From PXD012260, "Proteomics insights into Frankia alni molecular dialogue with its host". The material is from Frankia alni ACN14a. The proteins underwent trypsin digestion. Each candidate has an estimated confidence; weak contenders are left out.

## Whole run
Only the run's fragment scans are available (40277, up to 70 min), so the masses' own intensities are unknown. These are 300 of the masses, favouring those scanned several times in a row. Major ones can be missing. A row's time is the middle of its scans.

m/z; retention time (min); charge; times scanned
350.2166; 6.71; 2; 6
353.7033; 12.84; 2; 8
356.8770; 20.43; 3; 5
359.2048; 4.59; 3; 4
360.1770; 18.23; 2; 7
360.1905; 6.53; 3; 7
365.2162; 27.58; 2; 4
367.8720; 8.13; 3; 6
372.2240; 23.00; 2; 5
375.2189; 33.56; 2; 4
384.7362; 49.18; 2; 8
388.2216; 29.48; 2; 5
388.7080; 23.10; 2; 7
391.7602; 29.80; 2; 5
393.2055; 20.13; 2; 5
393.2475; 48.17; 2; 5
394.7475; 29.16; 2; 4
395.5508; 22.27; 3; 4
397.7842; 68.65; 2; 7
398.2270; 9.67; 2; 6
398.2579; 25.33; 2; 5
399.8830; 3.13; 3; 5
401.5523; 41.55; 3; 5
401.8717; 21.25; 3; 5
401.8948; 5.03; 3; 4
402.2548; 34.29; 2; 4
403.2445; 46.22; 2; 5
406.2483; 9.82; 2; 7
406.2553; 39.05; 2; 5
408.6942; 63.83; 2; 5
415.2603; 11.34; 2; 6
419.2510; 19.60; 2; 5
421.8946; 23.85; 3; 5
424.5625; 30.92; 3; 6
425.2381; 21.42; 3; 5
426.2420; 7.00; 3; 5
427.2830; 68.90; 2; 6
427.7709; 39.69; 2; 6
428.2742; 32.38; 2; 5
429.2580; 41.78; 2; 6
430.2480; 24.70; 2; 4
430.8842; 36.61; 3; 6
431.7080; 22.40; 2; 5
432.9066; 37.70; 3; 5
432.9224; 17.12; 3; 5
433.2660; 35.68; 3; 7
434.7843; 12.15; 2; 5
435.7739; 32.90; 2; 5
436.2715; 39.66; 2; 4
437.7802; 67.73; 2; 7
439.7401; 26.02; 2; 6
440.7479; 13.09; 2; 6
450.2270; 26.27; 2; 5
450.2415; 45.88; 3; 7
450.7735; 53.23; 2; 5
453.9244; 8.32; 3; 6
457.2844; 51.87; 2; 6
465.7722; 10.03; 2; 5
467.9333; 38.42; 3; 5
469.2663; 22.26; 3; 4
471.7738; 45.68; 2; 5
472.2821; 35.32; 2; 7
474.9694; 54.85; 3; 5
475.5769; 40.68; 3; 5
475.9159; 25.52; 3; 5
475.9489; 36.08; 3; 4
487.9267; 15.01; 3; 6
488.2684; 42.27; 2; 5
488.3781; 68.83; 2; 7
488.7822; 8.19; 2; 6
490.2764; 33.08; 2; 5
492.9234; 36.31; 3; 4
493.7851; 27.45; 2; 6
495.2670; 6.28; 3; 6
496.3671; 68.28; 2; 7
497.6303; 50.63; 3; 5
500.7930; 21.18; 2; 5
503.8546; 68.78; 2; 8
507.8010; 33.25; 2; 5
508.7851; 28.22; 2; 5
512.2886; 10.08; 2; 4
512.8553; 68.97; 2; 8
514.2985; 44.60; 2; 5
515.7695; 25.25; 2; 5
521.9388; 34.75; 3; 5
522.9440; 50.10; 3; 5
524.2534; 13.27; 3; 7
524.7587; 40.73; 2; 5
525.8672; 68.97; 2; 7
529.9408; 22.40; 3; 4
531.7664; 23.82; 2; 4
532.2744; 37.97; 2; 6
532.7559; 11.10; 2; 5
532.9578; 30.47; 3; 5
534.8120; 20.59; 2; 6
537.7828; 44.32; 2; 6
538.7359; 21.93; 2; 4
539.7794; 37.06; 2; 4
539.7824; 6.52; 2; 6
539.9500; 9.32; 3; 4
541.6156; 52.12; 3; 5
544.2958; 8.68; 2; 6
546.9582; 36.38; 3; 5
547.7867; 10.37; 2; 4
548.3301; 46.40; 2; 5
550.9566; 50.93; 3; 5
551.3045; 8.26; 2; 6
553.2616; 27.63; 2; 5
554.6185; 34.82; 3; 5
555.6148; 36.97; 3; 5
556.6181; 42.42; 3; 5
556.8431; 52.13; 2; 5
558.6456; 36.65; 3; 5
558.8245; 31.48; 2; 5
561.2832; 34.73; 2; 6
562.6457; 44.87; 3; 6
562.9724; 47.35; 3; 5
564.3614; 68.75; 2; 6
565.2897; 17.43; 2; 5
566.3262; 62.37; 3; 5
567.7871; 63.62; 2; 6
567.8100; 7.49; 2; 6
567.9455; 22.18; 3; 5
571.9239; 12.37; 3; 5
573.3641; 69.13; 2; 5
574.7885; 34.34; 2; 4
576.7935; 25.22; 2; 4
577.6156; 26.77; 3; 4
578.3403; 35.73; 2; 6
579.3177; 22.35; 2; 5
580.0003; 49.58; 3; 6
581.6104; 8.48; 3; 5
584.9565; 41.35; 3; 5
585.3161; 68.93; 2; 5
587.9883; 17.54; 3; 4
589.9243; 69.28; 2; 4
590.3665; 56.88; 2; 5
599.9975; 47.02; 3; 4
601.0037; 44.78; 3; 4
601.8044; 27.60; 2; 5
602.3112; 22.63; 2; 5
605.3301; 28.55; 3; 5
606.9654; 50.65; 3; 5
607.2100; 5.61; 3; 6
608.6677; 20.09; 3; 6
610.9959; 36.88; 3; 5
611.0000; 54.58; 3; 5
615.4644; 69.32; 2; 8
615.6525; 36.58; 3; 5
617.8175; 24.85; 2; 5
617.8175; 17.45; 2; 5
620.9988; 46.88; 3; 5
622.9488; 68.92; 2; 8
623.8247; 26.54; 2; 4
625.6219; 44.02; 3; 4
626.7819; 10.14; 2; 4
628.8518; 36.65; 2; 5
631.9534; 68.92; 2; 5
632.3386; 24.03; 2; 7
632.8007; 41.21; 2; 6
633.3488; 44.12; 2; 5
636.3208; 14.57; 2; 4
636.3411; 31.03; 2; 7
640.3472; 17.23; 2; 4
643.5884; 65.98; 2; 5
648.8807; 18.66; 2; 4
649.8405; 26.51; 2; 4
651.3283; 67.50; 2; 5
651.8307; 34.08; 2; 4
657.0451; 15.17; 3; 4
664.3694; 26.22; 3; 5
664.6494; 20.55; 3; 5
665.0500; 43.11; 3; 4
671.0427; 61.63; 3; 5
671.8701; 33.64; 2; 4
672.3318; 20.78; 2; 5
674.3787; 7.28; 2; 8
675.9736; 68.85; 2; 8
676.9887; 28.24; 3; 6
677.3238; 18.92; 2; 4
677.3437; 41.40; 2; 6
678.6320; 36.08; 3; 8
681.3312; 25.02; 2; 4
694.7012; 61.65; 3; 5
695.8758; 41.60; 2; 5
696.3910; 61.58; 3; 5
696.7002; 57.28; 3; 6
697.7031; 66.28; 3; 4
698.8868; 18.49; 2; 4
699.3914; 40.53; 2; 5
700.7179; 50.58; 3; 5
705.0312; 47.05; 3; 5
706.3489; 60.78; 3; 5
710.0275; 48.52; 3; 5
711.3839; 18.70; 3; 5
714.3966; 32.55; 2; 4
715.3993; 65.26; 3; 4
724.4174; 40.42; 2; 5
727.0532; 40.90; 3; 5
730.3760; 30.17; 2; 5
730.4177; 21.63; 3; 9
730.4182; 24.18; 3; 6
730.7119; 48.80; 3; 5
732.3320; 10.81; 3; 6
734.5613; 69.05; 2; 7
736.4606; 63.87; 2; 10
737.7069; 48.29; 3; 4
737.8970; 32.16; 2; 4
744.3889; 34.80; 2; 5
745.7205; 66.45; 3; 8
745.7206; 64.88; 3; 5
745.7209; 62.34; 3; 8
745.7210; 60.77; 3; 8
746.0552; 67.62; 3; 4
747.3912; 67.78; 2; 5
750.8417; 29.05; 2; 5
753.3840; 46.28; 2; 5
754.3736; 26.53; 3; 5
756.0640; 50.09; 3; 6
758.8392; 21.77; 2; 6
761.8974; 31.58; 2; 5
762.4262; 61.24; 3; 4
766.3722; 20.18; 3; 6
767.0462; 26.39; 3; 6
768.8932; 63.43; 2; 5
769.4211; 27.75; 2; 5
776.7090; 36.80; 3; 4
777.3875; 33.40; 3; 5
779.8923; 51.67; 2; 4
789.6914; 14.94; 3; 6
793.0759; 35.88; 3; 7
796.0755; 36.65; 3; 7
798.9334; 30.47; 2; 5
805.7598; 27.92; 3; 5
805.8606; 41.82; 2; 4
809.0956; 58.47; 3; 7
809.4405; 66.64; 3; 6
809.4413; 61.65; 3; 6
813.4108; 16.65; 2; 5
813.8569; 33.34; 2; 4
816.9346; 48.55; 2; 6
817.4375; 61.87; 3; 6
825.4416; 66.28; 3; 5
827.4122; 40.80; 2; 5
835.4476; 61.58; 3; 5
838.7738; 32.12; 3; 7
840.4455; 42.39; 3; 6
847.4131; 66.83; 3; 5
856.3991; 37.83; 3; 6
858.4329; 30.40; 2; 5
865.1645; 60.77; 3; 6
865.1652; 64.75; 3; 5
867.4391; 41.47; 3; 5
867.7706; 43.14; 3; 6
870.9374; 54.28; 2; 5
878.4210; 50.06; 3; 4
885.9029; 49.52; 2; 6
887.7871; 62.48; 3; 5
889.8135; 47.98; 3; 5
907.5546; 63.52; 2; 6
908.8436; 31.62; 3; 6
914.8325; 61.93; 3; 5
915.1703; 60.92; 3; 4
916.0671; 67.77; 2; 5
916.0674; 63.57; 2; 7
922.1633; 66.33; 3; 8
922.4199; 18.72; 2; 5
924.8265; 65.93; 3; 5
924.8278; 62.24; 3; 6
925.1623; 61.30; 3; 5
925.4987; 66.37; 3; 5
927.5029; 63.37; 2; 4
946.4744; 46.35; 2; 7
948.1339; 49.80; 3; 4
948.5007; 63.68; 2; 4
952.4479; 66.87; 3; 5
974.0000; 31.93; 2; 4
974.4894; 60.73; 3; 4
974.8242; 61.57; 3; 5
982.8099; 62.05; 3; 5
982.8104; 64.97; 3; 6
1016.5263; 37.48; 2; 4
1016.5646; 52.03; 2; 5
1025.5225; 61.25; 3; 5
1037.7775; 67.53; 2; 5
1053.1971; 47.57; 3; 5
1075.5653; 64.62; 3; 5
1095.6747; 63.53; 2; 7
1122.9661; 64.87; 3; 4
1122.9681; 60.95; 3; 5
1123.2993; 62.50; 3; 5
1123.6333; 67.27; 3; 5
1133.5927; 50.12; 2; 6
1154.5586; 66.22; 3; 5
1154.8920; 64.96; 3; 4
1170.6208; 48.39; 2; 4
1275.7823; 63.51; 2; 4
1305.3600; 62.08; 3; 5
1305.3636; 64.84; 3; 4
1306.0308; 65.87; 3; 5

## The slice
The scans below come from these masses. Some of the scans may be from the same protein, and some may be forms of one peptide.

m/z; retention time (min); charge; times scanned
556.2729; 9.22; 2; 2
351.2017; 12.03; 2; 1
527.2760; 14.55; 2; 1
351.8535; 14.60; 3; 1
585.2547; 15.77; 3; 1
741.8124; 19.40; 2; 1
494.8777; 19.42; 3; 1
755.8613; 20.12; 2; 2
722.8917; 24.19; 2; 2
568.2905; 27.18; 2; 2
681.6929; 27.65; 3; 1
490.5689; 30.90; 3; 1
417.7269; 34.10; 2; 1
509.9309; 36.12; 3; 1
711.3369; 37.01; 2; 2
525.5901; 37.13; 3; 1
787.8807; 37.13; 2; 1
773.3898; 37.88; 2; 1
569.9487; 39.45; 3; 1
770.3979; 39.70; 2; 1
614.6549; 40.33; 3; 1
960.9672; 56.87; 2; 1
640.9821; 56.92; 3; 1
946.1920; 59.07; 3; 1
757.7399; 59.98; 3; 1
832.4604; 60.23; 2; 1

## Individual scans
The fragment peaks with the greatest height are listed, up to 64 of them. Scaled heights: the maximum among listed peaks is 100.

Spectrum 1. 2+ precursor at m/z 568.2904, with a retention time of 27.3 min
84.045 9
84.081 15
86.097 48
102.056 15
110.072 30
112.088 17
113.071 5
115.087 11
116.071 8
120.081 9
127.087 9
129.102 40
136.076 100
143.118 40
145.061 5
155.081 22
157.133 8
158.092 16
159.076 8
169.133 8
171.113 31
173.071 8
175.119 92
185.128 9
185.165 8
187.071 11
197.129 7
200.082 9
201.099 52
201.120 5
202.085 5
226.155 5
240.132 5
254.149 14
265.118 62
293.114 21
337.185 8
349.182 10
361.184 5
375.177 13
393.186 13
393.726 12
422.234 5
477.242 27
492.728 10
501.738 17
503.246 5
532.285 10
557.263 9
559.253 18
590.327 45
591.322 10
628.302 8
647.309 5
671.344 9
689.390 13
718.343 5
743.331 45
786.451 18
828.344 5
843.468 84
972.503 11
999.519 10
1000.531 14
Proposed sequence: YEGPVLQSSR [99%]
Source protein: Glutamate--tRNA ligase (gltX, Q0RF57)
Marked peaks: 84.045 (immonium E-18); 86.097 (immonium L/I); 102.056 (immonium E); 112.088 (immonium R-17); 127.087 (int. GP-28); 136.076 (immonium Y); 155.081 (int. GP); 158.092 (y1-17); 159.076 (int. EG-28); 169.133 (int. PV-28); 175.119 (y1); 187.071 (int. EG); 197.129 (int. PV); 254.149 (int. GPV); 265.118 (a2); 293.114 (b2); 349.182 (y3); 393.726 (y7^2); 422.234 (y8^2); 477.242 (y4); 590.327 (y5); 689.390 (y6); 786.451 (y7); 843.468 (y8); 972.503 (y9)
Apparently also in the isolation window: AVLC(+57.02)EKPLAADSAQAR/3 at m/z 567.30, with 171.113 (b2); 532.285 (y5); 647.309 (y6); 718.343 (y7); 999.519 (y10)

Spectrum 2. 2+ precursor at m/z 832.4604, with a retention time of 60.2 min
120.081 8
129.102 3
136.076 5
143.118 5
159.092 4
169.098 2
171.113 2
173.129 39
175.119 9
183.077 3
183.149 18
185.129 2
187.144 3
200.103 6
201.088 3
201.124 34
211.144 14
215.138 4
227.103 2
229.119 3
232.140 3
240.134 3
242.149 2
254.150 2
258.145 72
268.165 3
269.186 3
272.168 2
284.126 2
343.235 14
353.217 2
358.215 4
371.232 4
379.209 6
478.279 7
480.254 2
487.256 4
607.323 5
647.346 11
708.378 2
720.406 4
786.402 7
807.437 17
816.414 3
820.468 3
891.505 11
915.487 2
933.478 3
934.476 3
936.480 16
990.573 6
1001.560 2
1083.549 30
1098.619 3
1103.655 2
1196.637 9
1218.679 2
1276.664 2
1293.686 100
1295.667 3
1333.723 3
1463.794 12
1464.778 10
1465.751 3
Proposed sequence: TVGLPLFESLEVFGR [99%]
Source protein: Glutamate--tRNA ligase (gltX, Q0RF57)
Marked peaks: 120.081 (immonium F); 143.118 (int. GL-28); 171.113 (int. GL); 173.129 (a2); 175.119 (y1); 183.149 (int. LP-28); 201.124 (b2); 211.144 (int. LP); 229.119 (int. EV); 232.140 (y2); 240.134 (b3-18); 258.145 (b3); 268.165 (int. GLP); 343.235 (a4); 353.217 (b4-18); 358.215 (int. PLF); 371.232 (b4); 379.209 (y3); 478.279 (y4); 487.256 (int. PLFE); 607.323 (y5); 647.346 (y11^2); 720.406 (y6); 807.437 (y7); 936.480 (y8); 1083.549 (y9); 1196.637 (y10); 1276.664 (y11-17); 1293.686 (y11); 1463.794 (y13)

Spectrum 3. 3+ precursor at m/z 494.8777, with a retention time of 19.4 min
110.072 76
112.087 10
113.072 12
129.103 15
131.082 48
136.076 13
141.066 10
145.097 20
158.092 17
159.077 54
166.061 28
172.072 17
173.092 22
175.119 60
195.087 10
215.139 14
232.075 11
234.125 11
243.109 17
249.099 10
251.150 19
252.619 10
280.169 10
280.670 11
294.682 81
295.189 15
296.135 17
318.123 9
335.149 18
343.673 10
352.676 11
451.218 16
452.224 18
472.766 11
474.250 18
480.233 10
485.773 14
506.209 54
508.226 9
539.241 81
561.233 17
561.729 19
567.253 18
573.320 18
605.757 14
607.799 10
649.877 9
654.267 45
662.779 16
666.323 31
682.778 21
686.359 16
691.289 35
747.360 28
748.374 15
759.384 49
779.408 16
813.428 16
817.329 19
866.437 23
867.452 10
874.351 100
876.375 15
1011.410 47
Proposed sequence: TGNAQHGYDGFC(+57.02)R [99%]
Source protein: Glutamate--tRNA ligase (gltX, Q0RF57)
Marked peaks: 110.072 (immonium H); 112.087 (immonium R-17); 131.082 (a2); 136.076 (immonium Y); 141.066 (b2-18); 158.092 (y1-17); 159.077 (b2); 172.072 (int. GN); 175.119 (y1); 195.087 (int. HG); 243.109 (int. GNA); 296.135 (b6-18^2); 318.123 (y2-17); 335.149 (y2); 506.209 (y8^2); 539.241 (y4); 561.233 (y9-18^2); 561.729 (y9-17^2); 605.757 (y10^2); 654.267 (y5); 662.779 (y11^2); 682.778 (y12-17^2); 691.289 (y12^2); 817.329 (y6); 874.351 (y7); 1011.410 (y8)
Apparently also in the isolation window: IHGATHSLVDYNR/3 at m/z 494.92, with 251.150 (b2); 452.224 (y3); 567.253 (y4); 666.323 (y5); 779.408 (y6); 866.437 (y7)

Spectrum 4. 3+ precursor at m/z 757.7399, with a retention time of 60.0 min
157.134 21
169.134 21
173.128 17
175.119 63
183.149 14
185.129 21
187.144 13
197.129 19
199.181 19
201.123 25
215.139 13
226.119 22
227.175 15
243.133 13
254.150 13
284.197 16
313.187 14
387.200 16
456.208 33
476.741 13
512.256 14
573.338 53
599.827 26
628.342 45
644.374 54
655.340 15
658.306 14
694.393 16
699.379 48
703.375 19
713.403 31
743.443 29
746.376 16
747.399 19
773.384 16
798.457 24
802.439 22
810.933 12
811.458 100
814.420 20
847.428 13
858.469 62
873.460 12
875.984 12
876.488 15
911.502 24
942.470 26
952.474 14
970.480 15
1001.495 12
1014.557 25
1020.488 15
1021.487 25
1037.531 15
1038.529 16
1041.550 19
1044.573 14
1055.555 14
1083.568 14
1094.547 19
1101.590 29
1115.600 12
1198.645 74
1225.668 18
Proposed sequence: LAGDGGLAFGTLPSGVDVAGILDR [90%]
Source protein: Acyl-CoA dehydrogenase (Flavoprotein), adaptive response (Transcription activated by Ada) (aidB, Q0RSL7)
Marked peaks: 157.134 (a2); 175.119 (y1); 185.129 (b2); 284.197 (int. GIL); 456.208 (int. PSGVD); 573.338 (y5); 599.827 (y12^2); 644.374 (y6); 655.340 (b8); 743.443 (y7); 858.469 (y8); 942.470 (b11-18); 1014.557 (y10); 1055.555 (b12-18); 1101.590 (y11); 1198.645 (y12)
Apparently also in the isolation window: SLSLAELVAELNTR/2 at m/z 758.42, with 201.123 (b2); 703.375 (y6); 802.439 (y7); 1044.573 (y9); 1115.600 (y10)

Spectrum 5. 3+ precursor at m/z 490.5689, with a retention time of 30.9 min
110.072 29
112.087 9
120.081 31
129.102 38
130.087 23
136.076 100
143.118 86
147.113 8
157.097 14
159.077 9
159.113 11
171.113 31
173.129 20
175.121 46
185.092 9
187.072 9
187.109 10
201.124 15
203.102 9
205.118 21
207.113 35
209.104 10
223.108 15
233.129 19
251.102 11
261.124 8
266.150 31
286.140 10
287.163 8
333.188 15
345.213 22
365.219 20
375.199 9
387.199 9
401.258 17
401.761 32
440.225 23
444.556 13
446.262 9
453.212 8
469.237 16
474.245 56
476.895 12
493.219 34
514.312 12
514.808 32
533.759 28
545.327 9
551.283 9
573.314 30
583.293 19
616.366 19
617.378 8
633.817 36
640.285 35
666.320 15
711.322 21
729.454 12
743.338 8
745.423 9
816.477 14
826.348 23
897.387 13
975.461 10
Proposed sequence: HAPPAVADAFC(+57.02)ASR [99%]
Source protein: Acyl-CoA dehydrogenase (Flavoprotein), adaptive response (Transcription activated by Ada) (aidB, Q0RSL7)
Marked peaks: 110.072 (immonium H); 112.087 (immonium R-17); 120.081 (immonium F); 175.121 (y1); 209.104 (b2); 266.150 (int. APP); 286.140 (int. VAD); 287.163 (b6^2); 333.188 (y3); 365.219 (int. PPAV); 474.245 (b5); 493.219 (y4); 551.283 (int. PPAVAD); 573.314 (b6); 640.285 (y5); 711.322 (y6); 826.348 (y7); 897.387 (y8)
Apparently also in the isolation window: YSIAVTPTK/2 at m/z 490.28, with 147.113 (y1); 251.102 (b2); 345.213 (y3); 446.262 (y4); 545.327 (y5); 616.366 (y6); 729.454 (y7); 816.477 (y8)

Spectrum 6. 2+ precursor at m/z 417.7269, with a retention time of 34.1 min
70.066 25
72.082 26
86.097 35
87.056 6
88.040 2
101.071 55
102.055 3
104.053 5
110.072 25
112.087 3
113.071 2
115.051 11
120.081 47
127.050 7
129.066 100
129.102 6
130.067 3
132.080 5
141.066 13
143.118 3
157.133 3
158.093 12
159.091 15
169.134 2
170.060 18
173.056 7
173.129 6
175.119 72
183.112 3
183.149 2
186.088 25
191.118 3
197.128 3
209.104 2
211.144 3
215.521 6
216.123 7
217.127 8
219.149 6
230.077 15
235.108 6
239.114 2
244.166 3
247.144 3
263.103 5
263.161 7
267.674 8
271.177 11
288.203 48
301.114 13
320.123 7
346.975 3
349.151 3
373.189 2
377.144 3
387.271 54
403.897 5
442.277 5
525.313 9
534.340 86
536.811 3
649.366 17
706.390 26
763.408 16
Proposed sequence: AGGDFVLR [99%]
Source protein: Glutamate--tRNA ligase (gltX, Q0RF57)
Marked peaks: 72.082 (immonium V); 86.097 (immonium L/I); 87.056 (int. GG-28); 88.040 (immonium D); 101.071 (a2); 112.087 (immonium R-17); 115.051 (int. GG); 120.081 (immonium F); 129.066 (b2); 130.067 (b2+i); 158.093 (a3); 173.056 (int. GD); 175.119 (y1); 186.088 (b3); 219.149 (int. FV-28); 230.077 (int. GGD); 235.108 (int. DF-28); 247.144 (int. FV); 263.103 (int. DF); 267.674 (y4^2); 271.177 (y2-17); 288.203 (y2); 301.114 (b4); 320.123 (int. GDF); 377.144 (int. GGDF); 387.271 (y3); 534.340 (y4); 649.366 (y5); 706.390 (y6); 763.408 (y7)

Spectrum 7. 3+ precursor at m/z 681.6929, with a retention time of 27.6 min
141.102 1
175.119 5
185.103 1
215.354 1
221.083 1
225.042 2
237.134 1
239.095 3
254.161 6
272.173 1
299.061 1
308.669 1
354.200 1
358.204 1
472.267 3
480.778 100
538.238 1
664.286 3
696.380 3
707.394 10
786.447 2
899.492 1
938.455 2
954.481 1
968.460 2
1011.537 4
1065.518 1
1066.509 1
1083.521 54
Proposed sequence: EGLTGAPWRDPRPGAHVAR [60%]
Source protein: Acyl-CoA dehydrogenase (Flavoprotein), adaptive response (Transcription activated by Ada) (aidB, Q0RSL7), if the peptide is right
Marked peaks: 175.119 (y1); 237.134 (int. HV); 254.161 (int. PR); 354.200 (y7^2); 472.267 (y9-17^2); 480.778 (y9^2); 707.394 (y7); 1065.518 (b10-18); 1083.521 (b10)

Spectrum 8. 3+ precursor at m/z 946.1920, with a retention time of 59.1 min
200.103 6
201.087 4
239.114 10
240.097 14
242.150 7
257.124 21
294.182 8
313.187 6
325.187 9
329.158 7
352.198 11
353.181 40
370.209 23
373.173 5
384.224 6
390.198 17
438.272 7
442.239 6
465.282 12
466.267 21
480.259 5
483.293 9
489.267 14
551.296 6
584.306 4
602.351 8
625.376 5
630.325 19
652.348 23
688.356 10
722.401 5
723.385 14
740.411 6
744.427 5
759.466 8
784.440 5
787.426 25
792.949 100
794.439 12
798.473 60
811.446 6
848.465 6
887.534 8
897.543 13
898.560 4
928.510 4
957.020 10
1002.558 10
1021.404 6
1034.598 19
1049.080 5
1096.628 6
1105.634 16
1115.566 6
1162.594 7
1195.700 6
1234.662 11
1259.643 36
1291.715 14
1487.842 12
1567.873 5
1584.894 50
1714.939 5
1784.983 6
Proposed sequence: QQLLWAALGAAEPPVWAHVPVIVNEK [99%]
Source protein: Glutamate--tRNA ligase (gltX, Q0RF57)
Marked peaks: 200.103 (int. GAA); 201.087 (int. AE); 239.114 (b2-18); 240.097 (b2-17); 242.150 (int. QL); 257.124 (b2); 294.182 (int. PPV); 313.187 (int. AALG); 352.198 (b3-18); 353.181 (b3-17); 370.209 (b3); 373.173 (y3-17); 390.198 (y3); 465.282 (b4-18); 466.267 (b4-17); 480.259 (int. PPVW); 483.293 (b4); 489.267 (y4); 551.296 (int. PPVWA); 602.351 (y5); 652.348 (b5-17); 688.356 (int. PPVWAH); 722.401 (b6-18); 723.385 (b6-17); 740.411 (b6); 744.427 (y13^2); 784.440 (y14-17^2); 792.949 (y14^2); 798.473 (y7); 811.446 (b7); 848.465 (y15-18^2); 897.543 (y8); 928.510 (y17^2); 957.020 (y18^2); 1034.598 (y9); 1049.080 (y20^2); 1105.634 (y10); 1234.662 (b12-18); 1291.715 (y11); 1487.842 (y13); 1567.873 (y14-17); 1584.894 (y14); 1784.983 (y16)
Apparently also in the isolation window: MISEPLC(+57.02)LFDC(+57.02)DVPC(+57.02)DGATAVIISR/3 at m/z 947.11, with 887.534 (y9); 1002.558 (y10); 1162.594 (y11); 1259.643 (y12)

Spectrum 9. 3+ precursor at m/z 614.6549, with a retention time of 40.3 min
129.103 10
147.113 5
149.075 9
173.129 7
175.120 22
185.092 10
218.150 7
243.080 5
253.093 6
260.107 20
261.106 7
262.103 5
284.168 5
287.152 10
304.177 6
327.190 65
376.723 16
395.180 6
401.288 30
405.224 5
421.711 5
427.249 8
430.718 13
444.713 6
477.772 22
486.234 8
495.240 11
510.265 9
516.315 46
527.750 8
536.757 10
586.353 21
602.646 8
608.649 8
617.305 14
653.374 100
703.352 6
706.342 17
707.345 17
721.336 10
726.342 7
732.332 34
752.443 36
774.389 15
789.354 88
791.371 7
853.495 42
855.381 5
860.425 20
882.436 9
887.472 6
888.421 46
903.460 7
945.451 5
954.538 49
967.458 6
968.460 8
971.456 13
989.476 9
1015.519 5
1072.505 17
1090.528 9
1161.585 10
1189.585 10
Proposed sequence: FRTPDDGVTTVHDLIR [99%]
Source protein: Glutamate--tRNA ligase (gltX, Q0RF57)
Marked peaks: 175.120 (y1); 253.093 (int. HD); 287.152 (b2-17); 304.177 (b2); 327.190 (y5^2); 376.723 (y6^2); 395.180 (b7^2); 401.288 (y3); 405.224 (b3); 427.249 (y7^2); 444.713 (b8^2); 477.772 (y8^2); 486.234 (b9-18^2); 495.240 (b9^2); 516.315 (y4); 536.757 (b10-18^2); 608.649 (prec-18^3); 617.305 (b5); 653.374 (y5); 721.336 (b13^2); 732.332 (b6); 752.443 (y6); 789.354 (b7); 853.495 (y7); 860.425 (a8); 888.421 (b8); 954.538 (y8); 971.456 (b9-18); 989.476 (b9); 1072.505 (b10-18); 1161.585 (a11); 1189.585 (b11)

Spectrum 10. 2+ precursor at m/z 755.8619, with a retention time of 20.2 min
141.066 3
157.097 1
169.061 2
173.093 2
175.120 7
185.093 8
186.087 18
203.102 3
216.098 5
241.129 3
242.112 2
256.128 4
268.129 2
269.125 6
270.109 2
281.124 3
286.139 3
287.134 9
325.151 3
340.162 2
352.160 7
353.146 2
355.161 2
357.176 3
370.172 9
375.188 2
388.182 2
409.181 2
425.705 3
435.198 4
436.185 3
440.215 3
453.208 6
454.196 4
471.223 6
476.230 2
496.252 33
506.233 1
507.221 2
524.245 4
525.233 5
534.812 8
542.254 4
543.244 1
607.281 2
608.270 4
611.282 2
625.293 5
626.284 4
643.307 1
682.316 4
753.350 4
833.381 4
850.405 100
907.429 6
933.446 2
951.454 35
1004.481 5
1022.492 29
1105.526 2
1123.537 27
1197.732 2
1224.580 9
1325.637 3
Proposed sequence: ANTTTATPAADGTYR [99%]
Source protein: Acyl-CoA dehydrogenase (Flavoprotein), adaptive response (Transcription activated by Ada) (aidB, Q0RSL7)
Marked peaks: 169.061 (b2-17); 173.093 (int. TA); 175.120 (y1); 185.093 (int. TT-18); 186.087 (b2); 203.102 (int. TT); 216.098 (int. NT); 269.125 (b3-18); 270.109 (b3-17); 287.134 (b3); 355.161 (int. PAAD); 370.172 (b4-18); 375.188 (int. TTTA); 388.182 (b4); 425.705 (y8^2); 471.223 (b5-18); 476.230 (y9^2); 496.252 (y4); 542.254 (b6-18); 543.244 (b6-17); 611.282 (y5); 643.307 (b7-18); 682.316 (y6); 753.350 (y7); 833.381 (y8-17); 850.405 (y8); 933.446 (y9-18); 951.454 (y9); 1004.481 (y10-18); 1022.492 (y10); 1105.526 (y11-18); 1123.537 (y11); 1224.580 (y12); 1325.637 (y13)

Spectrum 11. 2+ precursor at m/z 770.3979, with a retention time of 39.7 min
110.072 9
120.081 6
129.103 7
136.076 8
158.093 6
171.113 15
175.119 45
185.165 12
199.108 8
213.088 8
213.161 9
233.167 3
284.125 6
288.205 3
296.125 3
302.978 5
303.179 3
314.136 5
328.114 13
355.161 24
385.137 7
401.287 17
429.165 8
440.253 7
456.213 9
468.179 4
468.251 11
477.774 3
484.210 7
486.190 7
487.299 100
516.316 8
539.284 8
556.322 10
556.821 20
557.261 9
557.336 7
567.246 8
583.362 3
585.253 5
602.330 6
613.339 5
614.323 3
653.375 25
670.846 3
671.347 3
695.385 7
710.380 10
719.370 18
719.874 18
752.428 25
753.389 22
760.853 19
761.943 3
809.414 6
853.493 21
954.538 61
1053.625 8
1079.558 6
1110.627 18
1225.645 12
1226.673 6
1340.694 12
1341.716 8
Proposed sequence: TPDDGVTTVHDLIR isolated at M+1 [99%]
Source protein: Glutamate--tRNA ligase (gltX, Q0RF57)
Marked peaks: 110.072 (immonium H); 158.093 (y1-17); 171.113 (a2); 175.119 (y1); 199.108 (b2); 213.088 (int. PD); 288.205 (y2); 296.125 (b3-18); 314.136 (b3); 328.114 (int. PDD); 385.137 (int. PDDG); 401.287 (y3); 429.165 (b4); 468.179 (b5-18); 477.774 (y8^2); 486.190 (b5); 516.316 (y4); 557.261 (a6); 567.246 (b6-18); 585.253 (b6); 613.339 (y11^2); 653.375 (y5); 670.846 (y12^2); 671.347 (y12^2+i); 719.370 (y13^2); 719.874 (y13^2+i); 853.493 (y7); 954.538 (y8); 1053.625 (y9); 1110.627 (y10); 1225.645 (y11); 1340.694 (y12)

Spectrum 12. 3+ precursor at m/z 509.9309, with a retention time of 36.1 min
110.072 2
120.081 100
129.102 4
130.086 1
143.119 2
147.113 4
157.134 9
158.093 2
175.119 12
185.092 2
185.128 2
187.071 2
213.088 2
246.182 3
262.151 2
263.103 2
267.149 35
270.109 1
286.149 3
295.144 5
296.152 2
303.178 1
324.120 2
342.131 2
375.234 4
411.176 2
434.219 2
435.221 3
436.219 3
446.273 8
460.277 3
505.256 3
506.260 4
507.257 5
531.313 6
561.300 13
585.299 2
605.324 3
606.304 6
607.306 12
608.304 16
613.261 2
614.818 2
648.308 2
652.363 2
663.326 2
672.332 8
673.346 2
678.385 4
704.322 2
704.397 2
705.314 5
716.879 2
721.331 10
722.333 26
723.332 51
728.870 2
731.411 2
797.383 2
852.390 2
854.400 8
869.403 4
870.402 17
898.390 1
Proposed sequence: ALDREPDGLDALSR [99%]
Source protein: Acyl-CoA dehydrogenase (Flavoprotein), adaptive response (Transcription activated by Ada) (aidB, Q0RSL7)
Marked peaks: 157.134 (a2); 158.093 (y1-17); 175.119 (y1); 185.128 (b2); 262.151 (y2); 375.234 (y3); 446.273 (y4); 561.300 (y5); 585.299 (b5); 606.304 (y11-17^2); 614.818 (y11^2); 663.326 (y12-18^2); 672.332 (y12^2); 728.870 (y13^2); 731.411 (y7); 797.383 (b7); 854.400 (b8)

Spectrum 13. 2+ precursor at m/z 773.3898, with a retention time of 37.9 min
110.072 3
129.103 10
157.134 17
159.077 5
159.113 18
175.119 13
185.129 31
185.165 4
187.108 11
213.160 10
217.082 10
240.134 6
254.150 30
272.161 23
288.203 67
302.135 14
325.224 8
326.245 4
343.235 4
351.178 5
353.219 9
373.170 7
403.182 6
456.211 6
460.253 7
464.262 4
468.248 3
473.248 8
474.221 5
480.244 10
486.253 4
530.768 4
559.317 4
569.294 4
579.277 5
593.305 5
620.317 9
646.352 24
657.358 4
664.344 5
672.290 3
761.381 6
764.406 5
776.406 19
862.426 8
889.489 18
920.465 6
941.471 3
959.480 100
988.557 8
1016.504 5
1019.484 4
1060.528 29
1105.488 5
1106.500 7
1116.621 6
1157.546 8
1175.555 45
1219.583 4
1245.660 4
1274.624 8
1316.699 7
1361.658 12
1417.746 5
Proposed sequence: IASVDTPTDSVGDIR [99%]
Source protein: Acyl-CoA dehydrogenase (Flavoprotein), adaptive response (Transcription activated by Ada) (aidB, Q0RSL7)
Marked peaks: 157.134 (a2); 159.077 (int. AS); 159.113 (int. SV-28); 175.119 (y1); 185.129 (b2); 187.108 (int. SV); 217.082 (int. DT); 254.150 (b3-18); 272.161 (b3); 288.203 (y2); 302.135 (int. SVD); 353.219 (b4-18); 373.170 (int. ASVD); 403.182 (int. SVDT); 460.253 (y4); 468.248 (b5-18); 480.244 (y9^2); 486.253 (b5); 530.768 (y10^2); 559.317 (y5); 569.294 (b6-18); 579.277 (y11-18^2); 646.352 (y6); 761.381 (y7); 862.426 (y8); 941.471 (y9-18); 959.480 (y9); 1060.528 (y10); 1157.546 (y11-18); 1175.555 (y11); 1274.624 (y12); 1361.658 (y13)

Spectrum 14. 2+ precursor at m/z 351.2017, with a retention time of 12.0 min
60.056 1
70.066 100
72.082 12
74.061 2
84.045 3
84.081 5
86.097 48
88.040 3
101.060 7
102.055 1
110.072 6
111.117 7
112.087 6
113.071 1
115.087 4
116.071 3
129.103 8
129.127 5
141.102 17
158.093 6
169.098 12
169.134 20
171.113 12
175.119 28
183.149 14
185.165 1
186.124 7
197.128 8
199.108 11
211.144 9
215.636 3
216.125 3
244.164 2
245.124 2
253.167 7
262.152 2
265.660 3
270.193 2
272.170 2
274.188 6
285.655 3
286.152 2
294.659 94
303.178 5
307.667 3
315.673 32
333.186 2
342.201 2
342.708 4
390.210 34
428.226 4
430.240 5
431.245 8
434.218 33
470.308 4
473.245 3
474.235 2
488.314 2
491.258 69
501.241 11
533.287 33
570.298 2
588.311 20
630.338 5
Proposed sequence: LPTGASR [99%]
Source protein: Acyl-CoA dehydrogenase (Flavoprotein), adaptive response (Transcription activated by Ada) (aidB, Q0RSL7)
Marked peaks: 70.066 (immonium P); 74.061 (immonium T); 86.097 (immonium L/I); 112.087 (immonium R-17); 158.093 (y1-17); 171.113 (int. PT-28); 175.119 (y1); 183.149 (a2); 199.108 (int. PT); 211.144 (b2); 245.124 (y2-17); 262.152 (y2); 285.655 (y6-18^2); 294.659 (y6^2); 333.186 (y3); 390.210 (y4); 473.245 (y5-18); 474.235 (y5-17); 491.258 (y5); 570.298 (y6-18); 588.311 (y6)

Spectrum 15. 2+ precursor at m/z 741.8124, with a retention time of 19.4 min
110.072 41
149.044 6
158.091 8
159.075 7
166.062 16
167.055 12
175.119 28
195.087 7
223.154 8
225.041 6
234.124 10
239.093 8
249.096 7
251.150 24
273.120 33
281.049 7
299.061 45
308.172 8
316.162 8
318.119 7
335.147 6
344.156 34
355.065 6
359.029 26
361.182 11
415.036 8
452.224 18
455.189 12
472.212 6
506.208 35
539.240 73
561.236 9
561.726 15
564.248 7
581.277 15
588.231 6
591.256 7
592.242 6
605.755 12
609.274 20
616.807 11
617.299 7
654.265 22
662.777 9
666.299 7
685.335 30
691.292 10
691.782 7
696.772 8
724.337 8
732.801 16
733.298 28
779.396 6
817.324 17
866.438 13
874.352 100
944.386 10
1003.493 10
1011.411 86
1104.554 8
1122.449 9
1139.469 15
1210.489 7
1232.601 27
The same neutral mass as scan 3, at another charge and at about the same time. The peaks in common include scan 3's y5, y6, y7, y8, y8^2, y10^2, y11^2 and y12^2.
Proposed sequence: TGNAQHGYDGFC(+57.02)R [99%]
Source protein: Glutamate--tRNA ligase (gltX, Q0RF57)
Marked peaks: 110.072 (immonium H); 158.091 (y1-17); 159.075 (b2); 175.119 (y1); 195.087 (int. HG); 273.120 (b3); 316.162 (a4); 318.119 (y2-17); 335.147 (y2); 344.156 (b4); 455.189 (b5-17); 472.212 (b5); 506.208 (y8^2); 539.240 (y4); 561.236 (y9-18^2); 561.726 (y9-17^2); 581.277 (a6); 592.242 (b6-17); 605.755 (y10^2); 609.274 (b6); 654.265 (y5); 662.777 (y11^2); 666.299 (b7); 691.292 (y12^2); 732.801 (prec-18^2); 733.298 (prec-17^2); 817.324 (y6); 874.352 (y7); 944.386 (b9); 1011.411 (y8); 1122.449 (y9-17); 1139.469 (y9)
Apparently also in the isolation window: IHGATHSLVDYNR/2 at m/z 741.88, with 251.150 (b2); 308.172 (b3); 452.224 (y3); 866.438 (y7); 1003.493 (y8); 1232.601 (y11)

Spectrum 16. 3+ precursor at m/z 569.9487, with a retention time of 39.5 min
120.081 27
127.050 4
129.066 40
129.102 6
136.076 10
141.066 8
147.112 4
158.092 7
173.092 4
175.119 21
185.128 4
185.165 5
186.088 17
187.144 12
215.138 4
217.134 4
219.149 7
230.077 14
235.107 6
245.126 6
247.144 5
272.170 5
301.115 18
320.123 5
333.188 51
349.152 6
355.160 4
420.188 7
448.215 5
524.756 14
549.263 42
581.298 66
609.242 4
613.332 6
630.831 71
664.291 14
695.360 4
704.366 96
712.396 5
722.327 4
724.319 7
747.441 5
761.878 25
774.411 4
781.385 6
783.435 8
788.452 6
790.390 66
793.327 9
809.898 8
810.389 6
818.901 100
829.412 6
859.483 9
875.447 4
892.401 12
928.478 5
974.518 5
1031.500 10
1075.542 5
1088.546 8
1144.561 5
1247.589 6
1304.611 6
Compared with scan 6, this peptide measures about 873.39 Da heavier. Recurring here: that scan's b2, b3, b4 and y1. Moved by the same mass, divided by the ion's charge: that scan's y4^2 to 704.366 (y12^2 here).
Proposed sequence: AGGDFVLRVEDTDASR [99%]
Source protein: Glutamate--tRNA ligase (gltX, Q0RF57)
Marked peaks: 120.081 (immonium F); 129.066 (b2); 158.092 (a3); 175.119 (y1); 186.088 (b3); 219.149 (int. FV-28); 230.077 (int. GGD); 245.126 (y2-17); 247.144 (int. FV); 301.115 (b4); 320.123 (int. GDF); 333.188 (y3); 448.215 (y4); 524.756 (y9^2); 549.263 (y5); 581.298 (y10^2); 630.831 (y11^2); 664.291 (y6); 695.360 (y12-18^2); 704.366 (y12^2); 761.878 (y13^2); 781.385 (y14-18^2); 790.390 (y14^2); 793.327 (y7); 809.898 (y15-18^2); 810.389 (y15-17^2); 818.901 (y15^2); 892.401 (y8); 1144.561 (y10-17)

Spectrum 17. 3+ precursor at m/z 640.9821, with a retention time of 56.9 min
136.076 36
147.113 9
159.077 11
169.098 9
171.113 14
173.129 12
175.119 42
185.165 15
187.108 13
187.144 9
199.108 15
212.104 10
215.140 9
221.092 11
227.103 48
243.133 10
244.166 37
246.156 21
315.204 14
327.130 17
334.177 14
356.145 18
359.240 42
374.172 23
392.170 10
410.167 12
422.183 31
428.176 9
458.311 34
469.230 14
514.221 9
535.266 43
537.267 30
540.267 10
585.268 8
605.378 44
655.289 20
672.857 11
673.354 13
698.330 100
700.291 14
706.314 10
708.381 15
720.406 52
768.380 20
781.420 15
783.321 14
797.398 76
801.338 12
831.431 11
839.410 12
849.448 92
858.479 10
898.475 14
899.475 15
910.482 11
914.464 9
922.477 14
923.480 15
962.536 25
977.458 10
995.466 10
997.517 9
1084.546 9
Proposed sequence: GTPEFPNDTIEDFVIAR [99%]
Source protein: Glutamate--tRNA ligase (gltX, Q0RF57)
Marked peaks: 159.077 (b2); 175.119 (y1); 246.156 (y2); 327.130 (int. PND); 359.240 (y3); 374.172 (int. PEF); 428.176 (int. PNDT); 458.311 (y4); 585.268 (int. PEFPN); 605.378 (y5); 700.291 (int. PEFPND); 720.406 (y6); 831.431 (y7-18); 849.448 (y7); 962.536 (y8)
Apparently also in the isolation window: YGLIEPPAGVDVFM(+15.99)VAPK/3 at m/z 640.34, with 147.113 (y1); 221.092 (b2); 244.166 (y2); 315.204 (y3); 334.177 (b3); 673.354 (b6); 708.381 (y6); 898.475 (b9); 922.477 (y8)

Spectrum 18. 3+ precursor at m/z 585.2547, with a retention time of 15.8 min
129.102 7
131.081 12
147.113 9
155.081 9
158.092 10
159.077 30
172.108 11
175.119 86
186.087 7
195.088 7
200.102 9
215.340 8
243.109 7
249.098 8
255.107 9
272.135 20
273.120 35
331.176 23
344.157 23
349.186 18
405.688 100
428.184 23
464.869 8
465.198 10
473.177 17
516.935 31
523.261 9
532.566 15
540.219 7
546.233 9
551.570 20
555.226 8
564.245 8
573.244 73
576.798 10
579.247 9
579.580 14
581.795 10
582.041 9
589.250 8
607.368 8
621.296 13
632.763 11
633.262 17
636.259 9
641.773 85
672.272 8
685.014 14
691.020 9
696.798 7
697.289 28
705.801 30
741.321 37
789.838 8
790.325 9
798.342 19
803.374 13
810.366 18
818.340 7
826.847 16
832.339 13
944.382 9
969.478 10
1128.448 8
Against scan 3, this peptide measures about 271.13 Da heavier. Shared peaks include scan 3's b2 and y1. Moved by the same mass, divided by the ion's charge: that scan's y4 to 810.366 (y6 here), y8^2 to 641.773 (y10^2 here), y10^2 to 741.321 (y12^2 here), y11^2 to 798.342 (y13^2 here), y12^2 to 826.847 (y14^2 here).
Proposed sequence: TGNAQHGYDGFC(+57.02)RDR [99%]
Source protein: Glutamate--tRNA ligase (gltX, Q0RF57)
Marked peaks: 131.081 (a2); 158.092 (y1-17); 159.077 (b2); 172.108 (int. AQ-28); 175.119 (y1); 186.087 (int. NA); 195.088 (int. HG); 200.102 (int. AQ); 243.109 (int. GNA); 255.107 (b3-18); 272.135 (y2-18); 273.120 (b3); 344.157 (b4); 405.688 (y6^2); 473.177 (int. HGYD); 532.566 (y13^3); 551.570 (y14^3); 573.244 (y9^2); 579.247 (prec-18^3); 579.580 (prec-17^3); 589.250 (y4-17); 632.763 (y10-18^2); 633.262 (y10-17^2); 641.773 (y10^2); 696.798 (y11-18^2); 697.289 (y11-17^2); 705.801 (y11^2); 741.321 (y12^2); 790.325 (b14^2); 798.342 (y13^2); 810.366 (y6); 818.340 (y14-17^2); 826.847 (y14^2); 944.382 (b9); 1128.448 (y9-17)

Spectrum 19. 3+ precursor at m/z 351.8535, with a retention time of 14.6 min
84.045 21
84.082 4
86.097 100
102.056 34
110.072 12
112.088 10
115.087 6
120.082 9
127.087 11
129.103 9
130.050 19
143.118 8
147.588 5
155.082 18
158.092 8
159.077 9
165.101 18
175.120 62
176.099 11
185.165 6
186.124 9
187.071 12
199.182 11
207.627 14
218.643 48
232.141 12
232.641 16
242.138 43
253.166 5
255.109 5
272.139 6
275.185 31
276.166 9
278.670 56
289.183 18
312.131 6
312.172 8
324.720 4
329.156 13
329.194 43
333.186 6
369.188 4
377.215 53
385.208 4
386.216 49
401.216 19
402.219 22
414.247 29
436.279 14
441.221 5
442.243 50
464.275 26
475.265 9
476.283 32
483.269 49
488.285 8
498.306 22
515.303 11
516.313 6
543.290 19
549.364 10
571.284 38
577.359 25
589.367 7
Proposed sequence: DRGLEPGPGR [99%]
Source protein: Glutamate--tRNA ligase (gltX, Q0RF57)
Marked peaks: 84.045 (immonium E-18); 86.097 (immonium L/I); 102.056 (immonium E); 112.088 (immonium R-17); 127.087 (int. PG-28); 155.082 (int. PG); 158.092 (y1-17); 165.101 (y3^2); 175.120 (y1); 232.141 (y2); 242.138 (y5^2); 255.109 (b2-17); 272.139 (b2); 312.131 (b3-17); 329.156 (b3); 329.194 (y3); 369.188 (y4-17); 386.216 (y4); 414.247 (a4); 442.243 (b4); 483.269 (y5); 543.290 (a5); 571.284 (b5)
Apparently also in the isolation window: HRGILVTTR/3 at m/z 351.55, with 276.166 (y2); 377.215 (y3); 464.275 (b4); 476.283 (y4); 577.359 (b5); 589.367 (y5)

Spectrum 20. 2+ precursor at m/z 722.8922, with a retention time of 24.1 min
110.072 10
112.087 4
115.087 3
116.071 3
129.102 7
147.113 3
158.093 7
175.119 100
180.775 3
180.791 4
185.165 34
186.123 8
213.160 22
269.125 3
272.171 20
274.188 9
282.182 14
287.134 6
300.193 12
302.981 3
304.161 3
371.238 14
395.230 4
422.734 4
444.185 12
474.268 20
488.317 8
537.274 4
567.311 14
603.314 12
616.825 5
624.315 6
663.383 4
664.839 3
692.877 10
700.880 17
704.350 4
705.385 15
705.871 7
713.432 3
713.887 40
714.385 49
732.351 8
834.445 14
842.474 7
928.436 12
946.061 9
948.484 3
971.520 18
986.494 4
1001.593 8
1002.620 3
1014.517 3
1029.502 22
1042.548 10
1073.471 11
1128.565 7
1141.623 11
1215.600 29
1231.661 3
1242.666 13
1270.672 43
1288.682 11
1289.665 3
Proposed sequence: VLSVTGREEAVER [99%]
Source protein: DUF3027 domain-containing protein (FRAAL6731, Q0RB34)
Marked peaks: 112.087 (immonium R-17); 158.093 (y1-17); 175.119 (y1); 185.165 (a2); 213.160 (b2); 282.182 (b3-18); 287.134 (y2-17); 300.193 (b3); 304.161 (y2); 474.268 (y4); 603.314 (y5); 616.825 (y11^2); 664.839 (y12-17^2); 713.432 (b7); 713.887 (prec-18^2); 714.385 (prec-17^2); 732.351 (y6); 842.474 (b8); 928.436 (y8-17); 971.520 (b9); 1029.502 (y9-17); 1042.548 (b10); 1128.565 (y10-17); 1141.623 (b11); 1215.600 (y11-17); 1242.666 (a12); 1270.672 (b12)

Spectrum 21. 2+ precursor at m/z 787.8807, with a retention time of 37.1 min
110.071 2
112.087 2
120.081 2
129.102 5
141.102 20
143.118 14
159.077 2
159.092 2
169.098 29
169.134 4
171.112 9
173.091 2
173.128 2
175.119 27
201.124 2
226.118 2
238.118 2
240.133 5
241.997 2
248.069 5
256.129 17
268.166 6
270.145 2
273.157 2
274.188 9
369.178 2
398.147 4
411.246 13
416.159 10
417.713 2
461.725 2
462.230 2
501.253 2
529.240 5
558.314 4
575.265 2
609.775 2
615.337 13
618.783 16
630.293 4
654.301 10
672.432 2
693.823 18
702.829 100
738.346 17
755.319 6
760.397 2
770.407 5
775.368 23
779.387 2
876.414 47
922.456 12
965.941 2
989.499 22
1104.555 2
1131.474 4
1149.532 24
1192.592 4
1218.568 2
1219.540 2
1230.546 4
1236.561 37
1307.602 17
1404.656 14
Proposed sequence: VAPASC(+57.02)LTC(+57.02)GFHVR [99%]
Source protein: DUF3027 domain-containing protein (FRAAL6731, Q0RB34)
Marked peaks: 110.071 (immonium H); 112.087 (immonium R-17); 120.081 (immonium F); 141.102 (int. AP-28); 143.118 (a2); 159.077 (int. AS); 169.098 (int. AP); 171.112 (b2); 175.119 (y1); 238.118 (int. PAS-18); 240.133 (int. APA); 248.069 (int. SC(+57.02)); 256.129 (int. PAS); 268.166 (b3); 274.188 (y2); 411.246 (y3); 416.159 (int. PASC(+57.02)); 529.240 (int. PASC(+57.02)L); 558.314 (y4); 575.265 (y9^2); 609.775 (y10-18^2); 615.337 (y5); 618.783 (y10^2); 630.293 (int. PASC(+57.02)LT); 654.301 (y11^2); 693.823 (y12-18^2); 702.829 (y12^2); 738.346 (y13^2); 775.368 (y6); 876.414 (y7); 989.499 (y8); 1149.532 (y9); 1219.540 (y10-17); 1236.561 (y10); 1307.602 (y11); 1404.656 (y12)

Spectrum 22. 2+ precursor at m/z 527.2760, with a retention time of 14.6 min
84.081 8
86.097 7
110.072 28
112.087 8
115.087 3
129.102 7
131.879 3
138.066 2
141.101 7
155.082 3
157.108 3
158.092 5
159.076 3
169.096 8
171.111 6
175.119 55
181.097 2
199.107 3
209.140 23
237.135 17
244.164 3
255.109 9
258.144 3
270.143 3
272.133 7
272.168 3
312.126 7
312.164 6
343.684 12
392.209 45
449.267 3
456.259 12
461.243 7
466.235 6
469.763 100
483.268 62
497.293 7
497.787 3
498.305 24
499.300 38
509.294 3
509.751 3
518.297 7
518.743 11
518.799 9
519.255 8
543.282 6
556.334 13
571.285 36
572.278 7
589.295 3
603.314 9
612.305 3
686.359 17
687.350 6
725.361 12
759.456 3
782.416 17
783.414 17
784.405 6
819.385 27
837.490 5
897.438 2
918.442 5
Same neutral mass as scan 19, at another charge and at about the same time. Shared peaks include that scan's b2, b5, y1 and y5.
Proposed sequence: DRGLEPGPGR [99%]
Source protein: Glutamate--tRNA ligase (gltX, Q0RF57)
Marked peaks: 86.097 (immonium L/I); 112.087 (immonium R-17); 155.082 (int. PG); 157.108 (y1-18); 158.092 (y1-17); 171.111 (int. GL); 175.119 (y1); 255.109 (b2-17); 272.133 (b2); 312.164 (y3-17); 456.259 (int. RGLE); 469.763 (y9^2); 483.268 (y5); 571.285 (b5); 612.305 (y6); 725.361 (b7); 782.416 (y8)

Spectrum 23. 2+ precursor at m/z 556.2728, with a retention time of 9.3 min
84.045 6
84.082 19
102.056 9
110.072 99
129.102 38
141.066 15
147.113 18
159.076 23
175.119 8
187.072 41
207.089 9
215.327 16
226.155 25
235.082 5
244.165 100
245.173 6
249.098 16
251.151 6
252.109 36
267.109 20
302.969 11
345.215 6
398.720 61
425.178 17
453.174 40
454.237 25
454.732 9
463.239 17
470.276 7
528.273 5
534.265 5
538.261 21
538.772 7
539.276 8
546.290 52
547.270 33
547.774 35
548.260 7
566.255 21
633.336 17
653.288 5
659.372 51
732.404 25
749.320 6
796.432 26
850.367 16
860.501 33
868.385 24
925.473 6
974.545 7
Proposed sequence: GEEHLSNTPK [99%]
Source protein: Glutamate--tRNA ligase (gltX, Q0RF57)
Marked peaks: 84.045 (immonium E-18); 84.082 (immonium K-17); 102.056 (immonium E); 110.072 (immonium H); 129.102 (y1-18); 147.113 (y1); 159.076 (a2); 187.072 (b2); 226.155 (y2-18); 244.165 (y2); 249.098 (int. EH-18); 251.151 (int. HL); 267.109 (int. EH); 345.215 (y3); 398.720 (y7^2); 425.178 (a4); 453.174 (b4); 454.237 (y8-18^2); 454.732 (y8-17^2); 463.239 (y8^2); 528.273 (y5-18); 538.261 (a5); 546.290 (y5); 547.270 (prec-18^2); 547.774 (prec-18^2+i); 566.255 (b5); 653.288 (b6); 659.372 (y6); 749.320 (b7-18); 796.432 (y7); 850.367 (b8-18); 868.385 (b8); 925.473 (y8)
Apparently also in the isolation window: HNKVYTPPR/2 at m/z 556.30, with 175.119 (y1); 252.109 (b2); 633.336 (y5); 732.404 (y6); 860.501 (y7); 974.545 (y8)

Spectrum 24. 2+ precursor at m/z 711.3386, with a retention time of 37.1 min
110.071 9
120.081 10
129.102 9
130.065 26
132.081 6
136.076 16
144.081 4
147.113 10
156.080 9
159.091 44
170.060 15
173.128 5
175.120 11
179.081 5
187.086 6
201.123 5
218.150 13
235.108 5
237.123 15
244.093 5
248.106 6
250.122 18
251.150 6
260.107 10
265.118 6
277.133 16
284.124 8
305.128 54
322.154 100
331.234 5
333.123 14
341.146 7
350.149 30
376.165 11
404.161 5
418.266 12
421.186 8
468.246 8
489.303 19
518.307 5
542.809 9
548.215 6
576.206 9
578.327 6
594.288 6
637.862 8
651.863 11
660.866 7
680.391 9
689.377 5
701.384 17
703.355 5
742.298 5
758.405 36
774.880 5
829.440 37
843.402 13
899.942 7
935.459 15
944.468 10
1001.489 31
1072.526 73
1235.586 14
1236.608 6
Proposed sequence: WYAGDAGPDASIAK [99%]
Source protein: DUF3027 domain-containing protein (FRAAL6731, Q0RB34)
Marked peaks: 129.102 (y1-18); 136.076 (immonium Y); 147.113 (y1); 159.091 (immonium W); 201.123 (y2-17); 218.150 (y2); 235.108 (int. YA); 244.093 (int. AGD); 284.124 (int. PDA); 322.154 (a2); 331.234 (y3); 341.146 (int. DAGP); 350.149 (b2); 418.266 (y4); 421.186 (b3); 489.303 (y5); 701.384 (y7); 758.405 (y8); 829.440 (y9); 944.468 (y10); 1001.489 (y11); 1072.526 (y12); 1235.586 (y13)

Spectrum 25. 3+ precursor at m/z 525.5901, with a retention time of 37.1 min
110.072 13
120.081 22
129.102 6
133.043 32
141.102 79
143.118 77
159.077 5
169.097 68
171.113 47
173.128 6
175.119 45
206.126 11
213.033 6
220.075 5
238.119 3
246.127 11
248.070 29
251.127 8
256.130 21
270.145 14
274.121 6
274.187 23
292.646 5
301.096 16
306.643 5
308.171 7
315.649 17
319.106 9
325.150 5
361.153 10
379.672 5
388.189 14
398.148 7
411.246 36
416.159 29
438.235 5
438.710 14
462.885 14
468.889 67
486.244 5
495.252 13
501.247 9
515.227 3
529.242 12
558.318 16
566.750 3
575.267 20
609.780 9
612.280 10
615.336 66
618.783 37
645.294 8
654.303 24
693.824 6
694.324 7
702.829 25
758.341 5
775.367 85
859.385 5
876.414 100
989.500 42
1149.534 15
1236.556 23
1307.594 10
The same neutral mass as scan 21, in a different charge state and at about the same time. Shared peaks include that scan's y8, y9, y9^2, y10, y10^2, y11, y11^2 and y12^2.
Proposed sequence: VAPASC(+57.02)LTC(+57.02)GFHVR [99%]
Source protein: DUF3027 domain-containing protein (FRAAL6731, Q0RB34)
Marked peaks: 110.072 (immonium H); 120.081 (immonium F); 133.043 (immonium C(cam)); 141.102 (int. AP-28); 143.118 (a2); 159.077 (int. AS); 169.097 (int. AP); 171.113 (b2); 175.119 (y1); 206.126 (y3^2); 220.075 (int. SC(+57.02)-28); 238.119 (int. PAS-18); 246.127 (int. C(+57.02)L-28); 248.070 (int. SC(+57.02)); 256.130 (int. PAS); 274.121 (int. C(+57.02)L); 274.187 (y2); 301.096 (int. ASC(+57.02)-18); 308.171 (y5^2); 319.106 (int. ASC(+57.02)); 361.153 (int. SC(+57.02)L); 379.672 (y6-17^2); 388.189 (y6^2); 411.246 (y3); 416.159 (int. PASC(+57.02)); 438.710 (y7^2); 468.889 (y12^3); 486.244 (y8-18^2); 495.252 (y8^2); 529.242 (int. PASC(+57.02)L); 558.318 (y4); 566.750 (y9-17^2); 575.267 (y9^2); 609.780 (y10-18^2); 615.336 (y5); 618.783 (y10^2); 645.294 (y11-18^2); 654.303 (y11^2); 693.824 (y12-18^2); 694.324 (y12-18^2+i); 702.829 (y12^2); 758.341 (y6-17); 775.367 (y6); 859.385 (y7-17); 876.414 (y7); 989.500 (y8); 1149.534 (y9); 1236.556 (y10); 1307.594 (y11)

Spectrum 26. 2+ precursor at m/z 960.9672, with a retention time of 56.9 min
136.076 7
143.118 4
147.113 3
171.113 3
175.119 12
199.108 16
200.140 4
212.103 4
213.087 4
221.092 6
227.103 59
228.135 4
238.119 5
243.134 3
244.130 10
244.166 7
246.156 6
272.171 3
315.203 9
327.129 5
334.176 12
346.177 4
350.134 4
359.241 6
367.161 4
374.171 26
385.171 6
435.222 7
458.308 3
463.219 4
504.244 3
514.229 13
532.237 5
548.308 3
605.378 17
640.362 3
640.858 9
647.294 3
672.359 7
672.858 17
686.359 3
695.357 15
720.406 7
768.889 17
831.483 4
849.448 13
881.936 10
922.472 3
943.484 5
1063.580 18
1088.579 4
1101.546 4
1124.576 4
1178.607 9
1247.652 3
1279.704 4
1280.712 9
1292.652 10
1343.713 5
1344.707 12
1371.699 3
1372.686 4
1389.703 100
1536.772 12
The same neutral mass as scan 17, in a different charge state and at about the same time. The peaks in common include that scan's y1, y2, y3, y4, y5, y6 and y7.
Proposed sequence: GTPEFPNDTIEDFVIAR [99%]
Source protein: Glutamate--tRNA ligase (gltX, Q0RF57)
Marked peaks: 171.113 (int. TP-28); 175.119 (y1); 199.108 (int. TP); 212.103 (int. PN); 227.103 (int. PE); 228.135 (a3); 238.119 (b3-18); 243.134 (int. IE); 246.156 (y2); 327.129 (int. PND); 359.241 (y3); 367.161 (b4-18); 374.171 (int. PEF); 385.171 (b4); 458.308 (y4); 504.244 (a5); 514.229 (b5-18); 532.237 (b5); 605.378 (y5); 695.357 (y12^2); 720.406 (y6); 768.889 (y13^2); 849.448 (y7); 881.936 (y15^2); 1063.580 (y9); 1178.607 (y10); 1292.652 (y11); 1371.699 (y12-18); 1372.686 (y12-17); 1389.703 (y12); 1536.772 (y13)
Apparently also in the isolation window: YGLIEPPAGVDVFM(+15.99)VAPK/2 at m/z 960.01, with 147.113 (y1); 221.092 (b2); 244.166 (y2); 315.203 (y3); 334.176 (b3); 922.472 (y8); 1343.713 (y13)

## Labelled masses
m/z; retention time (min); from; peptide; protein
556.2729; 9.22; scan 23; GEEHLSNTPK; gltX
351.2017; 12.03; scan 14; LPTGASR; aidB
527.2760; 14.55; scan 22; DRGLEPGPGR; gltX
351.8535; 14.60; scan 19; DRGLEPGPGR; gltX
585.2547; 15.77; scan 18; TGNAQHGYDGFC(+57.02)RDR; gltX
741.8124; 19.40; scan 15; TGNAQHGYDGFC(+57.02)R; gltX
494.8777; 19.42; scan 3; TGNAQHGYDGFC(+57.02)R; gltX
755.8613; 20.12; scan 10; ANTTTATPAADGTYR; aidB
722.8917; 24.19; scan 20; VLSVTGREEAVER; DUF3027 domain-containing protein (Q0RB34)
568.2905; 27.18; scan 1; YEGPVLQSSR; gltX
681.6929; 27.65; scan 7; EGLTGAPWRDPRPGAHVAR (uncertain); aidB, if the peptide is right
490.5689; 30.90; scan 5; HAPPAVADAFC(+57.02)ASR; aidB
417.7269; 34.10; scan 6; AGGDFVLR; gltX
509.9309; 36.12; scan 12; ALDREPDGLDALSR; aidB
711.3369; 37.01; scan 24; WYAGDAGPDASIAK; DUF3027 domain-containing protein (Q0RB34)
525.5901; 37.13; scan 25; VAPASC(+57.02)LTC(+57.02)GFHVR; DUF3027 domain-containing protein (Q0RB34)
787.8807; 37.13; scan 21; VAPASC(+57.02)LTC(+57.02)GFHVR; DUF3027 domain-containing protein (Q0RB34)
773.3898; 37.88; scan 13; IASVDTPTDSVGDIR; aidB
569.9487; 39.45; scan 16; AGGDFVLRVEDTDASR; gltX
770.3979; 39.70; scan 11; TPDDGVTTVHDLIR isolated at M+1; gltX
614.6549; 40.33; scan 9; FRTPDDGVTTVHDLIR; gltX
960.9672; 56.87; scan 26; GTPEFPNDTIEDFVIAR; gltX
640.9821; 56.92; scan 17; GTPEFPNDTIEDFVIAR; gltX
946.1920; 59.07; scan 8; QQLLWAALGAAEPPVWAHVPVIVNEK; gltX
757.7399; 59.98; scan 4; LAGDGGLAFGTLPSGVDVAGILDR; aidB
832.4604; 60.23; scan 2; TVGLPLFESLEVFGR; gltX

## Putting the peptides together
- Scans 1, 2, 3, 6, 8, 9, 11, 15, 16, 17, 18, 19, 22, 23 and 26: 12 peptides of Glutamate--tRNA ligase (gltX, Q0RF57). These scans cover residues 36-51, 74-83, 114-136, 140-172, 198-233 and 439-453 of its 470 residues.
- Scans 4, 5, 10, 12, 13 and 14: 6 peptides of Acyl-CoA dehydrogenase (Flavoprotein), adaptive response (Transcription activated by Ada) (aidB, Q0RSL7). These scans cover residues 9-15, 208-222, 453-466 and 518-570 of its 580 residues. Scan 7 may belong here too.
- Scans 20, 21, 24 and 25: 3 peptides of DUF3027 domain-containing protein (FRAAL6731, Q0RB34). These scans cover residues 291-331 of its 426 residues.